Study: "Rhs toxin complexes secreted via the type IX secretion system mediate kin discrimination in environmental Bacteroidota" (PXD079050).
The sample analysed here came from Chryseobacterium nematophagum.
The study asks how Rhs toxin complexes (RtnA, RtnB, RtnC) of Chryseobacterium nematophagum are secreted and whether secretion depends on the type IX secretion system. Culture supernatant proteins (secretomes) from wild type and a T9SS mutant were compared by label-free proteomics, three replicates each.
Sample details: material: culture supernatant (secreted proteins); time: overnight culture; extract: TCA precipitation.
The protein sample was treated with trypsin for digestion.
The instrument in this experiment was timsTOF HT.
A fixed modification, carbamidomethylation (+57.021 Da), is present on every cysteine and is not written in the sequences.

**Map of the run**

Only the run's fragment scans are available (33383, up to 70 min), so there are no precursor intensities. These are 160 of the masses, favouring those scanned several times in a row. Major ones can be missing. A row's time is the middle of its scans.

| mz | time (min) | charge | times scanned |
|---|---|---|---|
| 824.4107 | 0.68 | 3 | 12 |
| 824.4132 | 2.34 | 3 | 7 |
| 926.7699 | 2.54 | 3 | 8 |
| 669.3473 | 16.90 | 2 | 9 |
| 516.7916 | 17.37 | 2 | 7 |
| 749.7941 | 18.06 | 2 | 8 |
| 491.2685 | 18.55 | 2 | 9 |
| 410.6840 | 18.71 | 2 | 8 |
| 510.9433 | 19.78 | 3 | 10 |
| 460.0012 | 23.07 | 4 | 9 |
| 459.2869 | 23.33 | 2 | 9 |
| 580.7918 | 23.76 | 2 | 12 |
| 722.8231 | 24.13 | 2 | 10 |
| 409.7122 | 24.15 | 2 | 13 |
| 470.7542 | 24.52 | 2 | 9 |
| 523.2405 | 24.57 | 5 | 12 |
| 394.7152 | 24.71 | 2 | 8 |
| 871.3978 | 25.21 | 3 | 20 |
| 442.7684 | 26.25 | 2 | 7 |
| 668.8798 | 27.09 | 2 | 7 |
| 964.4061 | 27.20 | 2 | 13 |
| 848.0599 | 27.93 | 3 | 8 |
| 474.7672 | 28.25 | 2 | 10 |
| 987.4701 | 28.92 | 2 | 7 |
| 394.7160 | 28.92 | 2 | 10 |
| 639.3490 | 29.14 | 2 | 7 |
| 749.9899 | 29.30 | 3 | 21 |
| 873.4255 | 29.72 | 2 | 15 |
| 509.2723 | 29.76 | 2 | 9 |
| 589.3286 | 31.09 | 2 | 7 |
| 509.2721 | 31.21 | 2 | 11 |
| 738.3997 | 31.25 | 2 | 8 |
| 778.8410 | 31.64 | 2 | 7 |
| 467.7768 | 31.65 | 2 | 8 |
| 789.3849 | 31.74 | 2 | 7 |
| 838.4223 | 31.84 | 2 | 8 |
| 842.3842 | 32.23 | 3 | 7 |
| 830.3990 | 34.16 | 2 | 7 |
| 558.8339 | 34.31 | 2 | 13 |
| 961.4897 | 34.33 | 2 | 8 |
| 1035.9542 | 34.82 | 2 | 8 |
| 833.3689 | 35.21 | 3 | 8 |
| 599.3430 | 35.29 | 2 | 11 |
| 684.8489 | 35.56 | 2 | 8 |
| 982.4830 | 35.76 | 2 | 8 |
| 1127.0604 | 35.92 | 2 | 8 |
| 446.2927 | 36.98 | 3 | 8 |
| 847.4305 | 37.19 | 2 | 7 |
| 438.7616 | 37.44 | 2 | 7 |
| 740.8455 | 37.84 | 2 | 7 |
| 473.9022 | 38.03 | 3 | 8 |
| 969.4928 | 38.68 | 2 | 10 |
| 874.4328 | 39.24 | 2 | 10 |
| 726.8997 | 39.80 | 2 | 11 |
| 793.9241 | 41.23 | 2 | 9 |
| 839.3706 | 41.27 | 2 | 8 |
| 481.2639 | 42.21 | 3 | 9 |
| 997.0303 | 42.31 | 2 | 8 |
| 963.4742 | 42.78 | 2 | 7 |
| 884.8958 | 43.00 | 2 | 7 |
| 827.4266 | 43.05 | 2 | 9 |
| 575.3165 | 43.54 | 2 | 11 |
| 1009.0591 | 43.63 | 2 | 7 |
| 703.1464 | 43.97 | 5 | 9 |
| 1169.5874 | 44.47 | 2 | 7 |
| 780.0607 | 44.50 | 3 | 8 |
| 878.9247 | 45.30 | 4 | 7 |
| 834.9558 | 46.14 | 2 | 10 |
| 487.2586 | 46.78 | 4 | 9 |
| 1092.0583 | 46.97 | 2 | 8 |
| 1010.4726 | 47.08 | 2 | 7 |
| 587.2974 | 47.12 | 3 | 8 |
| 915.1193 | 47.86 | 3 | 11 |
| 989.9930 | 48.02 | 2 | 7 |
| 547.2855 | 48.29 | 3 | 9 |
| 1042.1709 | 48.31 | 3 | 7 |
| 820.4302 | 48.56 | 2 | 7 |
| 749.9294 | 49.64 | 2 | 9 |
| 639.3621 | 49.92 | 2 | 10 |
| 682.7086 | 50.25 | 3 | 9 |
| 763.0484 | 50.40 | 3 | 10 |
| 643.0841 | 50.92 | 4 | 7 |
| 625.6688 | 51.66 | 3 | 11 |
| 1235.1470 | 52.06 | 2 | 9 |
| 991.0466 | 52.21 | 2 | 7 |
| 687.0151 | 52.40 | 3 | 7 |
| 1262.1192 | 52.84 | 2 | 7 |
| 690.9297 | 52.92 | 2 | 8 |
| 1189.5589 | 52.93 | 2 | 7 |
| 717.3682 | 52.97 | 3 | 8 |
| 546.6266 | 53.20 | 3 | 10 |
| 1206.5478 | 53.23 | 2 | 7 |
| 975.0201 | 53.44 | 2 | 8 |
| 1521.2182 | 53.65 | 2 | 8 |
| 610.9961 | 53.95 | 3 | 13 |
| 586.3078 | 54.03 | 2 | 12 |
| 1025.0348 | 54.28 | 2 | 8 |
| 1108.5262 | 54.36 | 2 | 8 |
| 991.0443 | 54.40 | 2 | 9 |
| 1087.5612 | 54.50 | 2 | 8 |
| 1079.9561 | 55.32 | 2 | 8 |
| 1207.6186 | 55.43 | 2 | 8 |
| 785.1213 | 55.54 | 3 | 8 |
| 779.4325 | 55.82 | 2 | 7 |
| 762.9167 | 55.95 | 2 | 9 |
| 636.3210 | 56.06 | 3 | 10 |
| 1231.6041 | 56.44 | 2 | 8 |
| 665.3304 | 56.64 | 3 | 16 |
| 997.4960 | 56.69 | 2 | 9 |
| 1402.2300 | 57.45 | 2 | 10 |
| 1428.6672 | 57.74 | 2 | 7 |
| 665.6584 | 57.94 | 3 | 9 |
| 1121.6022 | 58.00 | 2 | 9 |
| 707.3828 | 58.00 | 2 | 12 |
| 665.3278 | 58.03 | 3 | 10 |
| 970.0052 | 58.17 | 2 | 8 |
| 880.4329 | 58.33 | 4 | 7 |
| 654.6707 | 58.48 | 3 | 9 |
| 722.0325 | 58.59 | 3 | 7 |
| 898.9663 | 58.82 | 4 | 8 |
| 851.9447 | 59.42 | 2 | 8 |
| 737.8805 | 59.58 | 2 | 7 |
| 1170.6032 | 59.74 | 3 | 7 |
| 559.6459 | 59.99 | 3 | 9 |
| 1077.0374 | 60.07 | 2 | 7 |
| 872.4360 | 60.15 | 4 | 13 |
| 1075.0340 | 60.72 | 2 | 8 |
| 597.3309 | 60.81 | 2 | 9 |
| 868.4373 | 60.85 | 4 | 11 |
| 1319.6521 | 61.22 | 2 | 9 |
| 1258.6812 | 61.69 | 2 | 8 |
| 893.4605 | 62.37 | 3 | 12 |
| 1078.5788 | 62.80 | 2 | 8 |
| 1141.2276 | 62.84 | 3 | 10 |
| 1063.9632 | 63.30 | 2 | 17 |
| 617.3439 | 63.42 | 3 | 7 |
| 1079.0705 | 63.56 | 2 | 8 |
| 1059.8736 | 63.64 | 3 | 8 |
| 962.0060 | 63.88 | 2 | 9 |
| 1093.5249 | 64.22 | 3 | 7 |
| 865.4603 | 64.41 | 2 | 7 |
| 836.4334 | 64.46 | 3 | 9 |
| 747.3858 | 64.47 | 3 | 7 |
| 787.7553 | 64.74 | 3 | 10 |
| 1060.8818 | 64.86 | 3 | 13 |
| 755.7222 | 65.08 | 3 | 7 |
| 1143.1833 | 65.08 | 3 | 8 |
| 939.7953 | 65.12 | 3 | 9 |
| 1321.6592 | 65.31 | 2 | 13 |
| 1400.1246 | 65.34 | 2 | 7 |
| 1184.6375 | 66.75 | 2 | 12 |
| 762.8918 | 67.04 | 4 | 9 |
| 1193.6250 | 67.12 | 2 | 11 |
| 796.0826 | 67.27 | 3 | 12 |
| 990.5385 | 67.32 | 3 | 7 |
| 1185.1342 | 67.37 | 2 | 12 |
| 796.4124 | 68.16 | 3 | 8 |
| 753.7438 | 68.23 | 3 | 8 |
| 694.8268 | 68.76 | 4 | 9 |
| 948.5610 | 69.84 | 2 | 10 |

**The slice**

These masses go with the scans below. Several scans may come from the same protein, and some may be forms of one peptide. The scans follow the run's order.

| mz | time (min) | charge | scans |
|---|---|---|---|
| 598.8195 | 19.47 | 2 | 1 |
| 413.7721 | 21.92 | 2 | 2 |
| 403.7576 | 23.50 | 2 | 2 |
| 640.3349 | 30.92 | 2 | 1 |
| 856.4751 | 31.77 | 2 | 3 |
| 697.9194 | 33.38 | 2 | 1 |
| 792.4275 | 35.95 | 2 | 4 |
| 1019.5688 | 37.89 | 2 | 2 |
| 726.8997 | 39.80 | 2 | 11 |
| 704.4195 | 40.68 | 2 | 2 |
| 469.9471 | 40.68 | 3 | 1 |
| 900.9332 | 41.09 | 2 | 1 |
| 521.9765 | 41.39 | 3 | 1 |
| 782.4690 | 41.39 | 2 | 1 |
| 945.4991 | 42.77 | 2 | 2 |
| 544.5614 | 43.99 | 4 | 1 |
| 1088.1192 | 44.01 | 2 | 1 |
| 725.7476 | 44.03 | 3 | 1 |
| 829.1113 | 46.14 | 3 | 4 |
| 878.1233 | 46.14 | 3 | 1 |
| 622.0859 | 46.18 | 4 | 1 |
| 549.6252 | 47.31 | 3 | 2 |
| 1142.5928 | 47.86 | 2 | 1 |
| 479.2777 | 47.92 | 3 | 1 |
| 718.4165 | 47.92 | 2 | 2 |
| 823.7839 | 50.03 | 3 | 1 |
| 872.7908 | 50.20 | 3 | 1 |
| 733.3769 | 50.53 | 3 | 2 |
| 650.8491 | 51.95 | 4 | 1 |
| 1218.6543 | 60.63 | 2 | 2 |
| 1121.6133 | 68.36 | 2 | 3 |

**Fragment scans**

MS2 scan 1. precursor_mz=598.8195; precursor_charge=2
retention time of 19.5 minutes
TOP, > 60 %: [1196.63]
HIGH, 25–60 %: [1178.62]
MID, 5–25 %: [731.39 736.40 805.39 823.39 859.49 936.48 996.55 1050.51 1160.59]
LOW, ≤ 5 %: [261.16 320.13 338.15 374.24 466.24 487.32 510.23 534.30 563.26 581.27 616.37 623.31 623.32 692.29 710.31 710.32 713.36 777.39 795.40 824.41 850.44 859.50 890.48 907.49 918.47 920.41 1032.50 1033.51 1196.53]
Fragment matches: 261.16 [y(2)]; 374.24 [y(3)]; 487.32 [y(4)]; 710.32 [b(6)]; 823.39 [b(7)]; 936.48 [b(8)]; 1050.51 [b(9)]; 692.29 [b(6)-H2O]; 805.39 [b(7)-H2O]; 918.47 [b(8)-H2O]; 1033.51 [b(9)-NH3]; 320.13 [a(3)]; 1196.63 [prec]
Putative peptide: M(ox)EAYKALLNK
Conf.: low
From: Transcriptional regulator (D1632_10575, A0A3M7LB83), if the peptide is right

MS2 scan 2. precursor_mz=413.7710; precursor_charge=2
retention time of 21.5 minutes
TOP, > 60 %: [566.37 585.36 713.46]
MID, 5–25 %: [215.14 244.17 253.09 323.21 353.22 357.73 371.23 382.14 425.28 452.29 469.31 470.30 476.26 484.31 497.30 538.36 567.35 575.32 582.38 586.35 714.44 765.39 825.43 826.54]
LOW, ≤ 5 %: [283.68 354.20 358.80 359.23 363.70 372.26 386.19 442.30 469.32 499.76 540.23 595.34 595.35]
Fragment matches: 244.17 [y(2)]; 585.36 [y(5)]; 713.46 [y(6)]; 371.23 [b(3)]; 484.31 [b(4)]; 567.35 [y(5)-H2O]; 353.22 [b(3)-H2O]; 354.20 [b(3)-NH3]; 283.68 [b(5)-NH3^2]; 826.54 [prec]; 470.30 [internal KELV]
Putative peptide: IKELVPK
Conf.: moderate
From: Uncharacterized protein (D1632_15290, A0A3M7L829), if the peptide is right

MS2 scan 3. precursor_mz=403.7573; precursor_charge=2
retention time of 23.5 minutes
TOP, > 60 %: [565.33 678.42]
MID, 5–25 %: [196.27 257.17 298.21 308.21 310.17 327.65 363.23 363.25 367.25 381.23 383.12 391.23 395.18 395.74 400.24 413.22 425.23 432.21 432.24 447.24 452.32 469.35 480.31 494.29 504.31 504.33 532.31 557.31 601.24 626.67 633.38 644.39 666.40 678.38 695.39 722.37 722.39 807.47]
Fragment matches: 310.17 [y(2)]; 494.29 [y(4)]; 565.33 [y(5)]; 678.42 [y(6)]; 480.31 [b(5)-NH3]
Putative peptide: KLALAYK
Conf.: high
From: Uncharacterized protein (D1632_15290, A0A3M7L829)

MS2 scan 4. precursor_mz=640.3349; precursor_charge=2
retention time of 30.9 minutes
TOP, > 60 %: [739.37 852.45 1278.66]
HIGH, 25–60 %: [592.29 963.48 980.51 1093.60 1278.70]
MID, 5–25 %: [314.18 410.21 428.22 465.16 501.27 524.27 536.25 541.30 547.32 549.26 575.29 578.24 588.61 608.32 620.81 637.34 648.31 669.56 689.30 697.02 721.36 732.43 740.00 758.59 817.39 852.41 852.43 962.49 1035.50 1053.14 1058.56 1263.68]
Fragment matches: 592.29 [y(5)]; 739.37 [y(6)]; 852.45 [y(7)]; 980.51 [y(8)]; 1093.60 [y(9)]; 428.22 [b(4)]; 541.30 [b(5)]; 721.36 [y(6)-H2O]; 962.49 [y(8)-H2O]; 963.48 [y(8)-NH3]; 410.21 [b(4)-H2O]; 524.27 [b(5)-NH3]; 465.16 [internal FSDD]
Putative peptide: GEIQLFSDDKK
Conf.: very high
From: N-acetyltransferase (D1632_08370, A0A3M7LC34)

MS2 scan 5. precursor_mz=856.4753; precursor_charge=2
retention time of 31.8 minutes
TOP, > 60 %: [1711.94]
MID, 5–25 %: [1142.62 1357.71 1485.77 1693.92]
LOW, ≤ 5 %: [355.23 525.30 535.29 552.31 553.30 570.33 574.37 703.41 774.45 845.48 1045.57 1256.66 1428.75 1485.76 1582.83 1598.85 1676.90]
Fragment matches: 574.37 [y(5)]; 703.41 [y(6)]; 774.45 [y(7)]; 845.48 [y(8)]; 1045.57 [y(10)]; 1142.62 [y(11)]; 1256.66 [y(12)]; 1357.71 [y(13)]; 1428.75 [y(14)]; 1485.77 [y(15)]; 1598.85 [y(16)]; 355.23 [b(4)]; 570.33 [b(6)]; 552.31 [b(6)-H2O]; 553.30 [b(6)-NH3]; 1711.94 [prec]
Putative peptide: LIGATNPAEAAEGTIRK
Conf.: very high
From: Nucleoside diphosphate kinase (ndk, A0A3M7LCC5)

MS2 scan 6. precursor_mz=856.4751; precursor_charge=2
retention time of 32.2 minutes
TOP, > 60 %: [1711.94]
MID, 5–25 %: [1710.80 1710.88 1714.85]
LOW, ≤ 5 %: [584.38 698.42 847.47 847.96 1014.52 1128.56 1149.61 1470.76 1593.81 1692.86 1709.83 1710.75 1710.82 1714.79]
Fragment matches: 1014.52 [y(10)]; 1128.56 [y(11)]; 1470.76 [y(15)]; 584.38 [b(6)]; 698.42 [b(7)]; 847.47 [prec-H2O^2]; 847.96 [prec-NH3^2]; 1711.94 [prec]
Putative peptide: KLIGATNPAEAAEGTIR
Conf.: low
From: Nucleoside diphosphate kinase (ndk, A0A3M7LCC5), if the peptide is right

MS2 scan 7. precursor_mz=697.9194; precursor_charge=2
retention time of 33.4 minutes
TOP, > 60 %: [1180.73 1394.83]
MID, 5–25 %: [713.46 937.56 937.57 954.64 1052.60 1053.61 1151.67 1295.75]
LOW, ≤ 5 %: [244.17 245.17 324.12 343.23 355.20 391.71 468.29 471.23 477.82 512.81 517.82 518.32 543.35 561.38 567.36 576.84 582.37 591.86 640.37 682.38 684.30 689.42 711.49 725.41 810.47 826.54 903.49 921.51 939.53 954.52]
Fragment matches: 244.17 [y(2)]; 343.23 [y(3)]; 713.46 [y(6)]; 826.54 [y(7)]; 954.64 [y(8)]; 477.82 [y(8)^2]; 1180.73 [y(10)]; 1295.75 [y(11)]; 682.38 [b(6)]; 810.47 [b(7)]; 1052.60 [b(9)]; 1151.67 [b(10)]; 567.36 [y(5)-H2O]; 921.51 [b(8)-H2O]; 1394.83 [prec]; 468.29 [internal PEKI]; 1053.61 [b(9) 13C]
Putative peptide: VDPEKIKELVPK
Conf.: very high
From: Uncharacterized protein (D1632_15290, A0A3M7L829)

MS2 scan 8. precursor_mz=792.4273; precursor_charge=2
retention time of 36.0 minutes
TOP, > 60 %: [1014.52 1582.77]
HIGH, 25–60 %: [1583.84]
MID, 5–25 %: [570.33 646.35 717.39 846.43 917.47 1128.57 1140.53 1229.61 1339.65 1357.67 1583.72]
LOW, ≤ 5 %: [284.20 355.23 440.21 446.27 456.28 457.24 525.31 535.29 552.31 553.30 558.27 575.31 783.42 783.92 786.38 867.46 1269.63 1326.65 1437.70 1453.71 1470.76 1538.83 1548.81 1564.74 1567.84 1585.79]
Relative to scan 5, the neutral mass is about 128.10 Da lighter. Shared peaks include scan 5's b(4) and b(6). Shifted by that mass: scan 5's y(5) to 446.27 (y(4) here), y(6) to 575.31 (y(5) here), y(7) to 646.35 (y(6) here), y(8) to 717.39 (y(7) here), y(10) to 917.47 (y(9) here).
Fragment matches: 446.27 [y(4)]; 575.31 [y(5)]; 646.35 [y(6)]; 717.39 [y(7)]; 846.43 [y(8)]; 917.47 [y(9)]; 1014.52 [y(10)]; 1128.57 [y(11)]; 1229.61 [y(12)]; 1357.67 [y(14)]; 1470.76 [y(15)]; 284.20 [b(3)]; 355.23 [b(4)]; 456.28 [b(5)]; 570.33 [b(6)]; 867.46 [b(9)]; 1339.65 [y(14)-H2O]; 552.31 [b(6)-H2O]; 553.30 [b(6)-NH3]; 783.42 [prec-H2O^2]; 783.92 [prec-NH3^2]; 1583.84 [prec]; 440.21 [internal PAEAA]
Putative peptide: LIGATNPAEAAEGTIR
Conf.: very high
From: Nucleoside diphosphate kinase (ndk, A0A3M7LCC5)

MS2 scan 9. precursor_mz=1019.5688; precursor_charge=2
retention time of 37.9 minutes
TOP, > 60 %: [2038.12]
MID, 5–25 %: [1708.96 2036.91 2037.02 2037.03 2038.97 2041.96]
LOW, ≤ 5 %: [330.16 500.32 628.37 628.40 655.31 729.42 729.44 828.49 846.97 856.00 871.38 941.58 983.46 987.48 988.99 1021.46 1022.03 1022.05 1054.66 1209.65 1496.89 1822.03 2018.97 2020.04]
Fragment matches: 500.32 [y(4)]; 628.37 [y(5)]; 729.42 [y(6)]; 828.49 [y(7)]; 941.58 [y(8)]; 1054.66 [y(9)]; 1496.89 [y(13)]; 1708.96 [y(15)]; 1822.03 [y(16)]; 330.16 [b(3)]; 871.38 [b(8)]; 2038.12 [prec]
Putative peptide: SEIPDQSNILIVTQPQKK
Conf.: very high
From: DUF4861 domain-containing protein (D1632_05810, A0A3M7LB06)

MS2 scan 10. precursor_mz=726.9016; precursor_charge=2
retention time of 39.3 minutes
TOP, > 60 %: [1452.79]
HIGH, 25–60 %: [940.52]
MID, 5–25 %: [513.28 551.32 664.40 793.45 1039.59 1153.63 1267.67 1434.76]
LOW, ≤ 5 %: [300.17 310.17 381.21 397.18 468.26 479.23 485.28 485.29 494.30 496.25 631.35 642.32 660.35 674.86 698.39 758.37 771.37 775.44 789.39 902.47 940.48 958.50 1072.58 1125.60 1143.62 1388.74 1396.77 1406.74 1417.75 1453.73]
Fragment matches: no ion series assigned
Putative peptide: no confident match
A peptide near this m/z would explain some peaks: GKNNVFQIGLAYK (2+), giving 300.17 [b(3)]; 310.17 [y(2)]; 381.21 [y(3)]; 494.30 [y(4)]; 513.28 [b(5)]; 551.32 [y(5)]; 660.35 [b(6)]; 664.40 [y(6)]

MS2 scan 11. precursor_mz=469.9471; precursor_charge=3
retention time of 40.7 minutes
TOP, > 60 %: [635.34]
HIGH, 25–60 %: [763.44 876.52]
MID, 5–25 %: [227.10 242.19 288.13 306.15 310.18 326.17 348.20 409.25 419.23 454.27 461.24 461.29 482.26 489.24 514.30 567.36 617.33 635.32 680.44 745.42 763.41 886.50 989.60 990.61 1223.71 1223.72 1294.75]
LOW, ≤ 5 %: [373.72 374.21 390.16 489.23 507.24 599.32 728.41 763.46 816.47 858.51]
Fragment matches: 310.18 [y(2)]; 409.25 [y(3)]; 635.34 [y(5)]; 763.44 [y(6)]; 876.52 [y(7)]; 989.60 [y(8)]; 1223.71 [y(10)]; 1294.75 [y(11)]; 419.23 [b(4)]; 617.33 [y(5)-H2O]; 745.42 [y(6)-H2O]; 858.51 [y(7)-H2O]; 514.30 [b(5)-H2O]; 227.10 [internal PE]; 326.17 [internal PEV]; 454.27 [internal KPEV]; 990.61 [y(8) 13C]
Putative peptide: LASFLLKPEVYK
Conf.: very high
From: Hypoxanthine phosphoribosyltransferase (D1631_14705, A0A3M7LBB7)

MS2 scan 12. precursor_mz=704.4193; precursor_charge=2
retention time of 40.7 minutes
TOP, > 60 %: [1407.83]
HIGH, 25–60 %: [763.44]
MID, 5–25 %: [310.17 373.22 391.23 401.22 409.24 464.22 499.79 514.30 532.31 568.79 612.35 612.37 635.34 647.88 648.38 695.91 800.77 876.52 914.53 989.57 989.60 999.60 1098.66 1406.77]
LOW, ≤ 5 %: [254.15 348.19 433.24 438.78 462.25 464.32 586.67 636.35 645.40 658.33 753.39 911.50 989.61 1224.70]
Same neutral mass as scan 11, in a different charge state and at about the same time. Shared peaks include that scan's y(2), y(3), y(5), y(6), y(7) and y(8).
Fragment matches: 310.17 [y(2)]; 409.24 [y(3)]; 635.34 [y(5)]; 763.44 [y(6)]; 876.52 [y(7)]; 989.60 [y(8)]; 612.35 [y(10)^2]; 647.88 [y(11)^2]; 532.31 [b(5)]; 645.40 [b(6)]; 999.60 [b(9)]; 1098.66 [b(10)]; 391.23 [y(3)-H2O]; 373.22 [y(6)-H2O^2]; 254.15 [b(3)-H2O]; 401.22 [b(4)-H2O]; 514.30 [b(5)-H2O]; 695.91 [prec-NH3^2]; 1407.83 [prec]; 348.19 [internal SFL]; 648.38 [y(11)^2 13C]
Putative peptide: LASFLLKPEVYK
Conf.: very high
From: Hypoxanthine phosphoribosyltransferase (D1631_14705, A0A3M7LBB7)

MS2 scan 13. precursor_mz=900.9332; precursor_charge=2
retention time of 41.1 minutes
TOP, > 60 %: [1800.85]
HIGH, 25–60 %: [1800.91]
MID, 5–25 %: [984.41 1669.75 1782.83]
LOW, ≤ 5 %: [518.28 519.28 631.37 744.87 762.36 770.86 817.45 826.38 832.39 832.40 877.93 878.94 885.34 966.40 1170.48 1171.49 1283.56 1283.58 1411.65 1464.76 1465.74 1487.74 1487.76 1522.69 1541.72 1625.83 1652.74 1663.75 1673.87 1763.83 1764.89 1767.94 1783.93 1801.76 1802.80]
Fragment matches: 518.28 [y(4)]; 631.37 [y(5)]; 817.45 [y(6)]; 832.40 [y(13)^2]; 885.34 [b(7)]; 984.41 [b(8)]; 1170.48 [b(9)]; 1283.56 [b(10)]; 1411.65 [b(11)]; 770.86 [b(12)^2]; 1669.75 [b(13)]; 966.40 [b(8)-H2O]; 1522.69 [b(12)-H2O]; 1652.74 [b(13)-NH3]; 826.38 [b(13)-H2O^2]; 1800.85 [prec]; 1171.49 [b(9) 13C]
Putative peptide: HPEEYNDVWLKEEL
Conf.: very high
From: N-acetyltransferase (D1632_08370, A0A3M7LC34)

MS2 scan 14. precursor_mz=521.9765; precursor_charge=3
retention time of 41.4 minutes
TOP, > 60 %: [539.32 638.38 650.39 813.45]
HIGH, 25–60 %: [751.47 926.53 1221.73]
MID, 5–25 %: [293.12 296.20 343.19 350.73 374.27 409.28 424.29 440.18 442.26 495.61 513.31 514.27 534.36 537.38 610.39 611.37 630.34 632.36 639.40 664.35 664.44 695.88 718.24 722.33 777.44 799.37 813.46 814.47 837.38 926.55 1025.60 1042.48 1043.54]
Fragment matches: 374.27 [y(3)]; 650.39 [y(5)]; 813.45 [y(6)]; 926.53 [y(7)]; 1025.60 [y(8)]; 513.31 [y(8)^2]; 1221.73 [y(10)]; 611.37 [y(10)^2]; 343.19 [b(3)]; 539.32 [b(5)]; 638.38 [b(6)]; 751.47 [b(7)]; 610.39 [a(6)]; 296.20 [internal PVV]; 424.29 [internal VKPV]; 440.18 [internal YEF]
Putative peptide: DVKPVVLYEFVKK
Conf.: very high
From: Uncharacterized protein (D1632_15290, A0A3M7L829)

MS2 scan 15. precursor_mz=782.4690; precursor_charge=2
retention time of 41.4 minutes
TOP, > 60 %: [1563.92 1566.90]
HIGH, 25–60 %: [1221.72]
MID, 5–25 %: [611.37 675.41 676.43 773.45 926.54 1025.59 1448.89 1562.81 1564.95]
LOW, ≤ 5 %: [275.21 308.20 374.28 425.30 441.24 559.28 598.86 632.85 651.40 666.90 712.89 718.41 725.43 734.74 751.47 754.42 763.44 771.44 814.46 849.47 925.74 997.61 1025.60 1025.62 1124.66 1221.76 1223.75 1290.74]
The same neutral mass as scan 14, at another charge and at about the same time. Recurring here: scan 14's b(7), y(3), y(7), y(8), y(10) and y(10)^2.
Fragment matches: 275.21 [y(2)]; 374.28 [y(3)]; 926.54 [y(7)]; 1025.60 [y(8)]; 1124.66 [y(9)]; 1221.72 [y(10)]; 611.37 [y(10)^2]; 675.41 [y(11)^2]; 1448.89 [y(12)]; 751.47 [b(7)]; 666.90 [y(11)-NH3^2]; 1025.59 [b(9)-H2O]; 773.45 [prec-H2O^2]; 1563.92 [prec]
Putative peptide: DVKPVVLYEFVKK
Conf.: very high
From: Uncharacterized protein (D1632_15290, A0A3M7L829)

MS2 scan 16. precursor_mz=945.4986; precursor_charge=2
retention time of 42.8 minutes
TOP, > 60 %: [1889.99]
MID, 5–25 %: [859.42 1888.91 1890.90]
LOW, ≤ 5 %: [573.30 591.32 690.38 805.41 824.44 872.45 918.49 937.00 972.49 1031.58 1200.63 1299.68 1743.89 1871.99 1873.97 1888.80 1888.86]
Fragment matches: 859.42 [y(7)]; 972.49 [y(8)]; 1200.63 [y(10)]; 1299.68 [y(11)]; 591.32 [b(5)]; 690.38 [b(6)]; 805.41 [b(7)]; 918.49 [b(8)]; 1031.58 [b(9)]; 1743.89 [b(15)]; 872.45 [b(15)^2]; 573.30 [b(5)-H2O]; 937.00 [prec-NH3^2]; 1889.99 [prec]
Putative peptide: DKFSIVDIIPNEKEDK
Conf.: high
From: Uncharacterized protein (D1632_15290, A0A3M7L829)

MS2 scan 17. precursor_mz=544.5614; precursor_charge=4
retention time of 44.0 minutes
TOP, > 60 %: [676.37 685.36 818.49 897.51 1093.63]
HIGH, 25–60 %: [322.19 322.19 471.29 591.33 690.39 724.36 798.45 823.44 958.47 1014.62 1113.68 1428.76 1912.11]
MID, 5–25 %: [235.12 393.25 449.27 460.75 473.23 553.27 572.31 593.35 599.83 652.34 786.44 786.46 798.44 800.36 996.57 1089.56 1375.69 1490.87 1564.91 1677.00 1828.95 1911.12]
Fragment matches: 393.25 [y(3)]; 685.36 [y(5)]; 798.44 [y(6)]; 897.51 [y(7)]; 996.57 [y(8)]; 1093.63 [y(9)]; 1677.00 [y(14)]; 1911.12 [y(16)]; 1490.87 [b(13)]; 471.29 [internal KDVK]; 553.27 [internal LYEF]; 591.33 [internal PHLKD]; 690.39 [internal PHLKDV]
Putative peptide: TYPHLKDVKPVVLYEFVK
Conf.: high
From: Uncharacterized protein (D1632_15290, A0A3M7L829)

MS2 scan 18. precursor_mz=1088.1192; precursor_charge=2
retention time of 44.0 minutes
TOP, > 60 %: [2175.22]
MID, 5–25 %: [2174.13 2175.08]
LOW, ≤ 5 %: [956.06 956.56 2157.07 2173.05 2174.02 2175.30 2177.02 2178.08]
Fragment matches: 956.06 [y(16)^2]; 2175.22 [prec]; 956.56 [y(16)^2 13C]
Putative peptide: TYPHLKDVKPVVLYEFVK
Conf.: low
From: Uncharacterized protein (D1632_15290, A0A3M7L829), if the peptide is right

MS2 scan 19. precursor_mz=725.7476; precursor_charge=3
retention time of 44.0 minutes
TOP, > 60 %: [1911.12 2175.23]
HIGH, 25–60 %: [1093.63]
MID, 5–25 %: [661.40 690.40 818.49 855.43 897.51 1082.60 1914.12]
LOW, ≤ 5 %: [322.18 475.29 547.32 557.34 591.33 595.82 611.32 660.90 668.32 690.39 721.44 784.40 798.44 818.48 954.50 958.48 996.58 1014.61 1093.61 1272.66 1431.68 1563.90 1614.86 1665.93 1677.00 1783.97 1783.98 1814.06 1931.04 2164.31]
Same neutral mass as scan 17, in a different charge state and at about the same time. The peaks in common include scan 17's y(6), y(7), y(8), y(9), y(14) and y(16).
Fragment matches: 798.44 [y(6)]; 897.51 [y(7)]; 996.58 [y(8)]; 1093.63 [y(9)]; 547.32 [y(9)^2]; 660.90 [y(11)^2]; 1563.90 [y(13)]; 1677.00 [y(14)]; 1814.06 [y(15)]; 1911.12 [y(16)]; 855.43 [b(7)]; 954.50 [b(8)]; 1082.60 [b(9)]; 668.32 [y(5)-NH3]; 2175.23 [prec]; 475.29 [internal VVLY]; 591.33 [internal PHLKD]; 690.40 [internal PHLKDV]
Putative peptide: TYPHLKDVKPVVLYEFVK
Conf.: very high
From: Uncharacterized protein (D1632_15290, A0A3M7L829)

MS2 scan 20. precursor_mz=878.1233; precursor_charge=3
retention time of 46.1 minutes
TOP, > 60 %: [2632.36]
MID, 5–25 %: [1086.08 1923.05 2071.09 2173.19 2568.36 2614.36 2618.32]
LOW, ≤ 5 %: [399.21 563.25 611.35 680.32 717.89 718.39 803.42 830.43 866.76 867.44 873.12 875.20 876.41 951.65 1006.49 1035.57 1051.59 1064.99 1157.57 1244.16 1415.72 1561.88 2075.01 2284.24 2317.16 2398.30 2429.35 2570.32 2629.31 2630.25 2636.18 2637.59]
Fragment matches: 1051.59 [y(11)]; 611.35 [y(13)^2]; 1561.88 [y(16)]; 1923.05 [y(19)]; 1035.57 [y(20)^2]; 1086.08 [y(21)^2]; 2284.24 [y(22)]; 2398.30 [y(23)]; 563.25 [b(5)]; 2075.01 [b(19)]; 2632.36 [prec]
Putative peptide: M(ox)SNITFTM(ox)IKPDAVADGHIGAILGK
Conf.: high
From: Nucleoside diphosphate kinase (ndk, A0A3M7LCC5)

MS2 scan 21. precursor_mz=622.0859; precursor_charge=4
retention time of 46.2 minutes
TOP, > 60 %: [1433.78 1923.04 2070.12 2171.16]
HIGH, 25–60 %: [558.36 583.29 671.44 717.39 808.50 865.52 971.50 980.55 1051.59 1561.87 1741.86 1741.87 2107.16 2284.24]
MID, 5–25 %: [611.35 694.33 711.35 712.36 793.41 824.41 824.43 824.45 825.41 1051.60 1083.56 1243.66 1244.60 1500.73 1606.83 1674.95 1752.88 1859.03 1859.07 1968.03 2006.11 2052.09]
Against scan 20, this peptide measures about 147.03 Da lighter. Shared peaks include scan 20's y(11), y(13)^2, y(16), y(19) and y(22).
Fragment matches: 558.36 [y(6)]; 671.44 [y(7)]; 808.50 [y(8)]; 865.52 [y(9)]; 980.55 [y(10)]; 1051.59 [y(11)]; 611.35 [y(13)^2]; 1433.78 [y(15)]; 717.39 [y(15)^2]; 1561.87 [y(16)]; 1674.95 [y(17)]; 1923.04 [y(19)]; 2070.12 [y(20)]; 2171.16 [y(21)]; 2284.24 [y(22)]; 1859.03 [y(19)-CH4SO]; 2006.11 [y(20)-CH4SO]; 2052.09 [y(20)-H2O]; 2107.16 [y(21)-CH4SO]
Putative peptide: SNITFTM(ox)IKPDAVADGHIGAILGK
Conf.: very high
From: Nucleoside diphosphate kinase (ndk, A0A3M7LCC5)

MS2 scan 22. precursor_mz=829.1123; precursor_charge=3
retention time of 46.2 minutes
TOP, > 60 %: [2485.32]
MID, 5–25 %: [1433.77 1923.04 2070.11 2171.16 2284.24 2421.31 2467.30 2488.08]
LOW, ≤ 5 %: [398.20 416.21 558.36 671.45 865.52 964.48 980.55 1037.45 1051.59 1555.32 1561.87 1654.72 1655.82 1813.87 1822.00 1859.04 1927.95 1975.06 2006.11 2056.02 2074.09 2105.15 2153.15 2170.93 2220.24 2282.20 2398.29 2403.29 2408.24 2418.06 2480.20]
The same neutral mass as scan 21, at another charge and at about the same time. The peaks in common include that scan's y(10), y(11), y(15), y(16), y(19), y(20), y(21) and y(22).
Fragment matches: 558.36 [y(6)]; 671.45 [y(7)]; 865.52 [y(9)]; 980.55 [y(10)]; 1051.59 [y(11)]; 1433.77 [y(15)]; 1561.87 [y(16)]; 1822.00 [y(18)]; 1923.04 [y(19)]; 2070.11 [y(20)]; 2171.16 [y(21)]; 2284.24 [y(22)]; 2398.29 [y(23)]; 416.21 [b(4)]; 1927.95 [b(18)]; 964.48 [b(18)^2]; 2056.02 [b(20)]; 2282.20 [b(22)]; 1859.04 [y(19)-CH4SO]; 2006.11 [y(20)-CH4SO]; 2153.15 [y(21)-H2O]; 2220.24 [y(22)-CH4SO]; 398.20 [b(4)-H2O]; 2485.32 [prec]
Putative peptide: SNITFTM(ox)IKPDAVADGHIGAILGK
Conf.: very high
From: Nucleoside diphosphate kinase (ndk, A0A3M7LCC5)

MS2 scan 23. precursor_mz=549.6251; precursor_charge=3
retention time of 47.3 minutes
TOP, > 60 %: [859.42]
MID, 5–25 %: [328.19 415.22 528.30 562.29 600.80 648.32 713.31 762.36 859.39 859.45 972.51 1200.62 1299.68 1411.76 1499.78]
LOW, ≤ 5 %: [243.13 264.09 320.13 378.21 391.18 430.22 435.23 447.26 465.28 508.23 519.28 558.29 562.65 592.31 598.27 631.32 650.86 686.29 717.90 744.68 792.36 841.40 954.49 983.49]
Against scan 16, the neutral mass is about 243.13 Da lighter. Recurring here: scan 16's y(7), y(8), y(10) and y(11). Shifted by that mass: that scan's b(6) to 447.26 (b(4) here).
Fragment matches: 391.18 [y(3)]; 519.28 [y(4)]; 648.32 [y(5)]; 762.36 [y(6)]; 859.42 [y(7)]; 972.51 [y(8)]; 1200.62 [y(10)]; 600.80 [y(10)^2]; 1299.68 [y(11)]; 1499.78 [y(13)]; 447.26 [b(4)]; 562.29 [b(5)]; 841.40 [y(7)-H2O]; 954.49 [y(8)-H2O]; 328.19 [internal IVD]; 415.22 [internal SIVD]; 713.31 [internal PNEKED]
Putative peptide: FSIVDIIPNEKEDK
Conf.: very high
From: Uncharacterized protein (D1632_15290, A0A3M7L829)

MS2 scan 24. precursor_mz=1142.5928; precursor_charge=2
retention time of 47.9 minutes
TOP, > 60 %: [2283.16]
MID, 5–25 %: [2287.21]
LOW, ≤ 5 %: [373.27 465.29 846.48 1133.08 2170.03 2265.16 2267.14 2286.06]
Fragment matches: no ion series assigned
Putative peptide: no peptide assigned

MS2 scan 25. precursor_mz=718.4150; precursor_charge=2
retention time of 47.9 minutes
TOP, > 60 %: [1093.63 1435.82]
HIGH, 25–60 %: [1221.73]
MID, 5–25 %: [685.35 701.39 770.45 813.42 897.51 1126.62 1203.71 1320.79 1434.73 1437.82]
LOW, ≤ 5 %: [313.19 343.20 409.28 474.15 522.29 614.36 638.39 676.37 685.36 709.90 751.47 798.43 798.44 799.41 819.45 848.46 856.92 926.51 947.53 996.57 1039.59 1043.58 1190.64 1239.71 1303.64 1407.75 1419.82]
Compared with scan 14, the neutral mass is about 128.09 Da lighter. Shared peaks include scan 14's b(3), b(6) and b(7). Shifted by that mass: scan 14's y(5) to 522.29 (y(4) here), y(6) to 685.35 (y(5) here), y(7) to 798.43 (y(6) here), y(8) to 897.51 (y(7) here), y(10) to 1093.63 (y(9) here).
Fragment matches: 522.29 [y(4)]; 685.35 [y(5)]; 798.43 [y(6)]; 897.51 [y(7)]; 996.57 [y(8)]; 1093.63 [y(9)]; 1221.73 [y(10)]; 1320.79 [y(11)]; 343.20 [b(3)]; 638.39 [b(6)]; 751.47 [b(7)]; 1043.58 [b(9)]; 1190.64 [b(10)]; 1203.71 [y(10)-H2O]; 709.90 [prec-NH3^2]; 1435.82 [prec]; 409.28 [internal PVVL]; 701.39 [internal PVVLYE]
Putative peptide: DVKPVVLYEFVK
Conf.: very high
From: Uncharacterized protein (D1632_15290, A0A3M7L829)

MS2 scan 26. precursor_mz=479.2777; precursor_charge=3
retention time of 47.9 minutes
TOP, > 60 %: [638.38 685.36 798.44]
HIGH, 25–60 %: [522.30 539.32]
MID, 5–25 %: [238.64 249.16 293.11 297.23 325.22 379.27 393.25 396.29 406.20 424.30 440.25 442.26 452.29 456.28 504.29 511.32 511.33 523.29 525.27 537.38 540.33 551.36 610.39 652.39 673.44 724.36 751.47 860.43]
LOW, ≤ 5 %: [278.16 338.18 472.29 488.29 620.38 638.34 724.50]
The same neutral mass as scan 25, in a different charge state and at about the same time. Recurring here: scan 25's b(6), b(7), y(5) and y(6).
Fragment matches: 393.25 [y(3)]; 685.36 [y(5)]; 798.44 [y(6)]; 440.25 [b(4)]; 539.32 [b(5)]; 638.38 [b(6)]; 751.47 [b(7)]; 504.29 [y(4)-H2O]; 652.39 [y(11)-NH3^2]; 620.38 [b(6)-H2O]; 293.11 [internal YE]; 406.20 [internal LYE]
Putative peptide: DVKPVVLYEFVK
Conf.: very high
From: Uncharacterized protein (D1632_15290, A0A3M7L829)

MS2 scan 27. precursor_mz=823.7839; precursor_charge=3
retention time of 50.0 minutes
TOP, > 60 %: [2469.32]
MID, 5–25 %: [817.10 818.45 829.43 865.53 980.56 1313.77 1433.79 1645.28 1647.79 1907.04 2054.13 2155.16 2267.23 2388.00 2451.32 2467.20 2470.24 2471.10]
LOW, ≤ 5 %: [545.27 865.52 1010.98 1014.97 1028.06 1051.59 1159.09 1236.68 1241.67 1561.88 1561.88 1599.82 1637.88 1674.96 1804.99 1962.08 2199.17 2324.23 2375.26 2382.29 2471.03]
Relative to scan 21, this peptide measures about 15.98 Da lighter. Recurring here: scan 21's y(9), y(10), y(11), y(15), y(16) and y(17). Moved by the same mass: scan 21's y(19) to 1907.04, y(20) to 2054.13, y(21) to 2155.16.
Fragment matches: 865.53 [y(9)]; 980.56 [y(10)]; 1051.59 [y(11)]; 1433.79 [y(15)]; 1561.88 [y(16)]; 1674.96 [y(17)]; 1907.04 [y(19)]; 2054.13 [y(20)]; 2155.16 [y(21)]; 2382.29 [y(23)]; 545.27 [b(5)-H2O]; 2469.32 [prec]
Putative peptide: SNITFTMIKPDAVADGHIGAILGK
Conf.: high
From: Nucleoside diphosphate kinase (ndk, A0A3M7LCC5)

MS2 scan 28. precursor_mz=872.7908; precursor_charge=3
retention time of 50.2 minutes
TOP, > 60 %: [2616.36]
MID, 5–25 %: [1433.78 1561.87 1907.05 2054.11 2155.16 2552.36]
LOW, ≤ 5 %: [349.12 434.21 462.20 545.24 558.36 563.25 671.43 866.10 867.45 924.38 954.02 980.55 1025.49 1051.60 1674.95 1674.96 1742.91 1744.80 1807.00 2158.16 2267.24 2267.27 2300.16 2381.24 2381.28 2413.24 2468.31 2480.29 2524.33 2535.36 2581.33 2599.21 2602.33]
Relative to scan 20, this peptide measures about 16.00 Da lighter. The peaks in common include scan 20's b(5), y(11) and y(16). Moved by the same mass: scan 20's y(19) to 1907.05.
Fragment matches: 558.36 [y(6)]; 980.55 [y(10)]; 1051.60 [y(11)]; 1433.78 [y(15)]; 1561.87 [y(16)]; 1674.96 [y(17)]; 1907.05 [y(19)]; 954.02 [y(19)^2]; 2054.11 [y(20)]; 2155.16 [y(21)]; 349.12 [b(3)]; 462.20 [b(4)]; 563.25 [b(5)]; 2300.16 [b(22)]; 2413.24 [b(23)]; 545.24 [b(5)-H2O]; 434.21 [a(4)]; 2616.36 [prec]
Putative peptide: M(ox)SNITFTMIKPDAVADGHIGAILGK
Conf.: very high
From: Nucleoside diphosphate kinase (ndk, A0A3M7LCC5)

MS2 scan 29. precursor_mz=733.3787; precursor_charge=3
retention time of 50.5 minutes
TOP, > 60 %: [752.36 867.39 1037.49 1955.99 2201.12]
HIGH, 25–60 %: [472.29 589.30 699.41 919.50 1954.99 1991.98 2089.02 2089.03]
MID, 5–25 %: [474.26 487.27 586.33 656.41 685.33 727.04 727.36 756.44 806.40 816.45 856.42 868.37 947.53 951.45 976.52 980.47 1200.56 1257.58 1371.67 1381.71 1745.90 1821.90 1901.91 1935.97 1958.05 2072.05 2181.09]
Fragment matches: 474.26 [y(4)]; 589.30 [y(5)]; 752.36 [y(6)]; 867.39 [y(7)]; 980.47 [y(8)]; 1037.49 [y(9)]; 1200.56 [y(10)]; 1257.58 [y(11)]; 1955.99 [y(17)]; 487.27 [internal PNKF]; 586.33 [internal PNKFV]
Putative peptide: EIPNKFVLGYGLDYDELGR
Conf.: very high
From: Hypoxanthine phosphoribosyltransferase (D1631_14705, A0A3M7LBB7)

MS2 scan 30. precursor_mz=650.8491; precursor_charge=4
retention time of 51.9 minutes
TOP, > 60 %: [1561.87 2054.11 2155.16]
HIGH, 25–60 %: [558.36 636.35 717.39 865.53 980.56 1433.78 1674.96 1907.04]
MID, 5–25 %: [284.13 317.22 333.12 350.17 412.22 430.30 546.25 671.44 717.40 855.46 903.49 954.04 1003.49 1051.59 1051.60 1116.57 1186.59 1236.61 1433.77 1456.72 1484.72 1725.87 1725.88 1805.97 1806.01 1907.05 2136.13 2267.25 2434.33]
Compared with scan 28, the neutral mass is about 15.98 Da lighter. The peaks in common include that scan's y(11), y(15), y(16), y(17), y(19), y(19)^2, y(20) and y(21).
Fragment matches: 317.22 [y(3)]; 430.30 [y(4)]; 558.36 [y(6)]; 671.44 [y(7)]; 865.53 [y(9)]; 980.56 [y(10)]; 1051.59 [y(11)]; 1433.78 [y(15)]; 717.39 [y(15)^2]; 1561.87 [y(16)]; 1674.96 [y(17)]; 1806.01 [y(18)]; 903.49 [y(18)^2]; 1907.04 [y(19)]; 954.04 [y(19)^2]; 636.35 [y(19)^3]; 2054.11 [y(20)]; 2155.16 [y(21)]; 333.12 [b(3)]; 284.13 [internal PDA]; 350.17 [internal TFT]; 412.22 [internal KPDA]
Putative peptide: MSNITFTMIKPDAVADGHIGAILGK
Conf.: very high
From: Nucleoside diphosphate kinase (ndk, A0A3M7LCC5)

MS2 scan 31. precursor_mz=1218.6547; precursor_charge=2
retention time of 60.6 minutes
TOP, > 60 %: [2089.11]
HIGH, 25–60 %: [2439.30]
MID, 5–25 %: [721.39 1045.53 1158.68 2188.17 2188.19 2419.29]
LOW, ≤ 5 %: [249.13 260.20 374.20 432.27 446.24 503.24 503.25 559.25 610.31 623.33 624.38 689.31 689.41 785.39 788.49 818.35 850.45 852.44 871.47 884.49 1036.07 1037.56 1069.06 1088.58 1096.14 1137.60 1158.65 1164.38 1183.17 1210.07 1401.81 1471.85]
Fragment matches: 260.20 [y(2)]; 689.41 [y(6)]; 788.49 [y(7)]; 1158.68 [y(10)]; 1471.85 [y(13)]; 2089.11 [y(18)]; 2188.17 [y(19)]; 249.13 [b(2)]; 721.39 [b(6)]; 850.45 [b(7)]; 1036.07 [y(18)-H2O^2]; 503.25 [internal PYLE]; 689.31 [internal PYLEDA]
Putative peptide: TFVPYLEDAEIQEIVKETALK
Conf.: high
From: Hypoxanthine phosphoribosyltransferase (D1631_14705, A0A3M7LBB7)

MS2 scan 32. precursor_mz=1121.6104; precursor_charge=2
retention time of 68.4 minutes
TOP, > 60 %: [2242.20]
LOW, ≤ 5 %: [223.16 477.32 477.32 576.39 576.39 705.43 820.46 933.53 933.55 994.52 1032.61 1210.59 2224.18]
Fragment matches: 994.52 [y(9)]; 1210.59 [y(11)]; 477.32 [b(4)]; 576.39 [b(5)]; 705.43 [b(6)]; 820.46 [b(7)]; 933.55 [b(8)]; 1032.61 [b(9)]; 223.16 [a(2)]; 2242.20 [prec]
Putative peptide: HIILVEDIVDTGNTVESLFK
Conf.: high
From: Hypoxanthine phosphoribosyltransferase (D1631_14705, A0A3M7LBB7)

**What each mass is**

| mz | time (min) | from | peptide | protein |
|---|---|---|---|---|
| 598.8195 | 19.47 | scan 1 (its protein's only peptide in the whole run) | M(ox)EAYKALLNK (only a guess) | Transcriptional regulator (A0A3M7LB83), if the peptide is right (rests on one peptide) |
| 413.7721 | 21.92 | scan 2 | IKELVPK (uncertain) | Uncharacterized protein (A0A3M7L829), if the peptide is right |
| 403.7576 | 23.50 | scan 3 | KLALAYK | Uncharacterized protein (A0A3M7L829) |
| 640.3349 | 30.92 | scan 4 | GEIQLFSDDKK | N-acetyltransferase (A0A3M7LC34) |
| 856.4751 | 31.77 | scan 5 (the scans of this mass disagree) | LIGATNPAEAAEGTIRK | ndk |
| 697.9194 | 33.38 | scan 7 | VDPEKIKELVPK | Uncharacterized protein (A0A3M7L829) |
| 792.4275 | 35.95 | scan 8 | LIGATNPAEAAEGTIR | ndk |
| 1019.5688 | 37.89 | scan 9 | SEIPDQSNILIVTQPQKK | DUF4861 domain-containing protein (A0A3M7LB06) |
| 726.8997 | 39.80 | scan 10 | unknown | - |
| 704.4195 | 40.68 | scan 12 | LASFLLKPEVYK | Hypoxanthine phosphoribosyltransferase (A0A3M7LBB7) |
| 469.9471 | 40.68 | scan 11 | LASFLLKPEVYK | Hypoxanthine phosphoribosyltransferase (A0A3M7LBB7) |
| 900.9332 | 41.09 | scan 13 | HPEEYNDVWLKEEL | N-acetyltransferase (A0A3M7LC34) |
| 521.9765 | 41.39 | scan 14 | DVKPVVLYEFVKK | Uncharacterized protein (A0A3M7L829) |
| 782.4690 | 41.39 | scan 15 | DVKPVVLYEFVKK | Uncharacterized protein (A0A3M7L829) |
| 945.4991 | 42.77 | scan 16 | DKFSIVDIIPNEKEDK | Uncharacterized protein (A0A3M7L829) |
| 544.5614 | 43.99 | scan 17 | TYPHLKDVKPVVLYEFVK | Uncharacterized protein (A0A3M7L829) |
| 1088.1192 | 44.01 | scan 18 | TYPHLKDVKPVVLYEFVK (uncertain) | Uncharacterized protein (A0A3M7L829), if the peptide is right |
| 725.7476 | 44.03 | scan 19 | TYPHLKDVKPVVLYEFVK | Uncharacterized protein (A0A3M7L829) |
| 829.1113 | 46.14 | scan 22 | SNITFTM(ox)IKPDAVADGHIGAILGK | ndk |
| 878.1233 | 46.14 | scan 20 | M(ox)SNITFTM(ox)IKPDAVADGHIGAILGK | ndk |
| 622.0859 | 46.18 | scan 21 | SNITFTM(ox)IKPDAVADGHIGAILGK | ndk |
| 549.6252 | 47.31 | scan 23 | FSIVDIIPNEKEDK | Uncharacterized protein (A0A3M7L829) |
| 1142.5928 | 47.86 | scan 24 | unknown | - |
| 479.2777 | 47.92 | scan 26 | DVKPVVLYEFVK | Uncharacterized protein (A0A3M7L829) |
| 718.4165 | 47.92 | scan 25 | DVKPVVLYEFVK | Uncharacterized protein (A0A3M7L829) |
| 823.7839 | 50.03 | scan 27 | SNITFTMIKPDAVADGHIGAILGK | ndk |
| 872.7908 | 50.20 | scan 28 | M(ox)SNITFTMIKPDAVADGHIGAILGK | ndk |
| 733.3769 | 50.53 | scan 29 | EIPNKFVLGYGLDYDELGR | Hypoxanthine phosphoribosyltransferase (A0A3M7LBB7) |
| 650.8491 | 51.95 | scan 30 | MSNITFTMIKPDAVADGHIGAILGK | ndk |
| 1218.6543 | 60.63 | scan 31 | TFVPYLEDAEIQEIVKETALK | Hypoxanthine phosphoribosyltransferase (A0A3M7LBB7) |
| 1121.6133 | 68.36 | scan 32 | HIILVEDIVDTGNTVESLFK | Hypoxanthine phosphoribosyltransferase (A0A3M7LBB7) |

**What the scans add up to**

- Scans 3, 7, 14, 15, 16, 17, 19, 23, 25 and 26: 7 peptides of Uncharacterized protein (D1632_15290, A0A3M7L829). These scans cover residues 31-37, 62-80, 139-150 and 177-192 of its 270 residues. Scans 2 and 18 may belong here too.
- Scans 4 and 13: 2 peptides of N-acetyltransferase (D1632_08370, A0A3M7LC34). These scans cover residues 13-23 and 85-98 of its 98 residues.
- Scans 5, 8, 20, 21, 22, 27, 28 and 30: 4 peptides of Nucleoside diphosphate kinase (ndk, A0A3M7LCC5). These scans cover residues 1-25 and 88-104 of its 138 residues. Scan 6 may belong here too.
- Scans 11, 12, 29, 31 and 32: 4 peptides of Hypoxanthine phosphoribosyltransferase (D1631_14705, A0A3M7LBB7). These scans cover residues 10-30, 97-116, 129-140 and 151-169 of its 184 residues.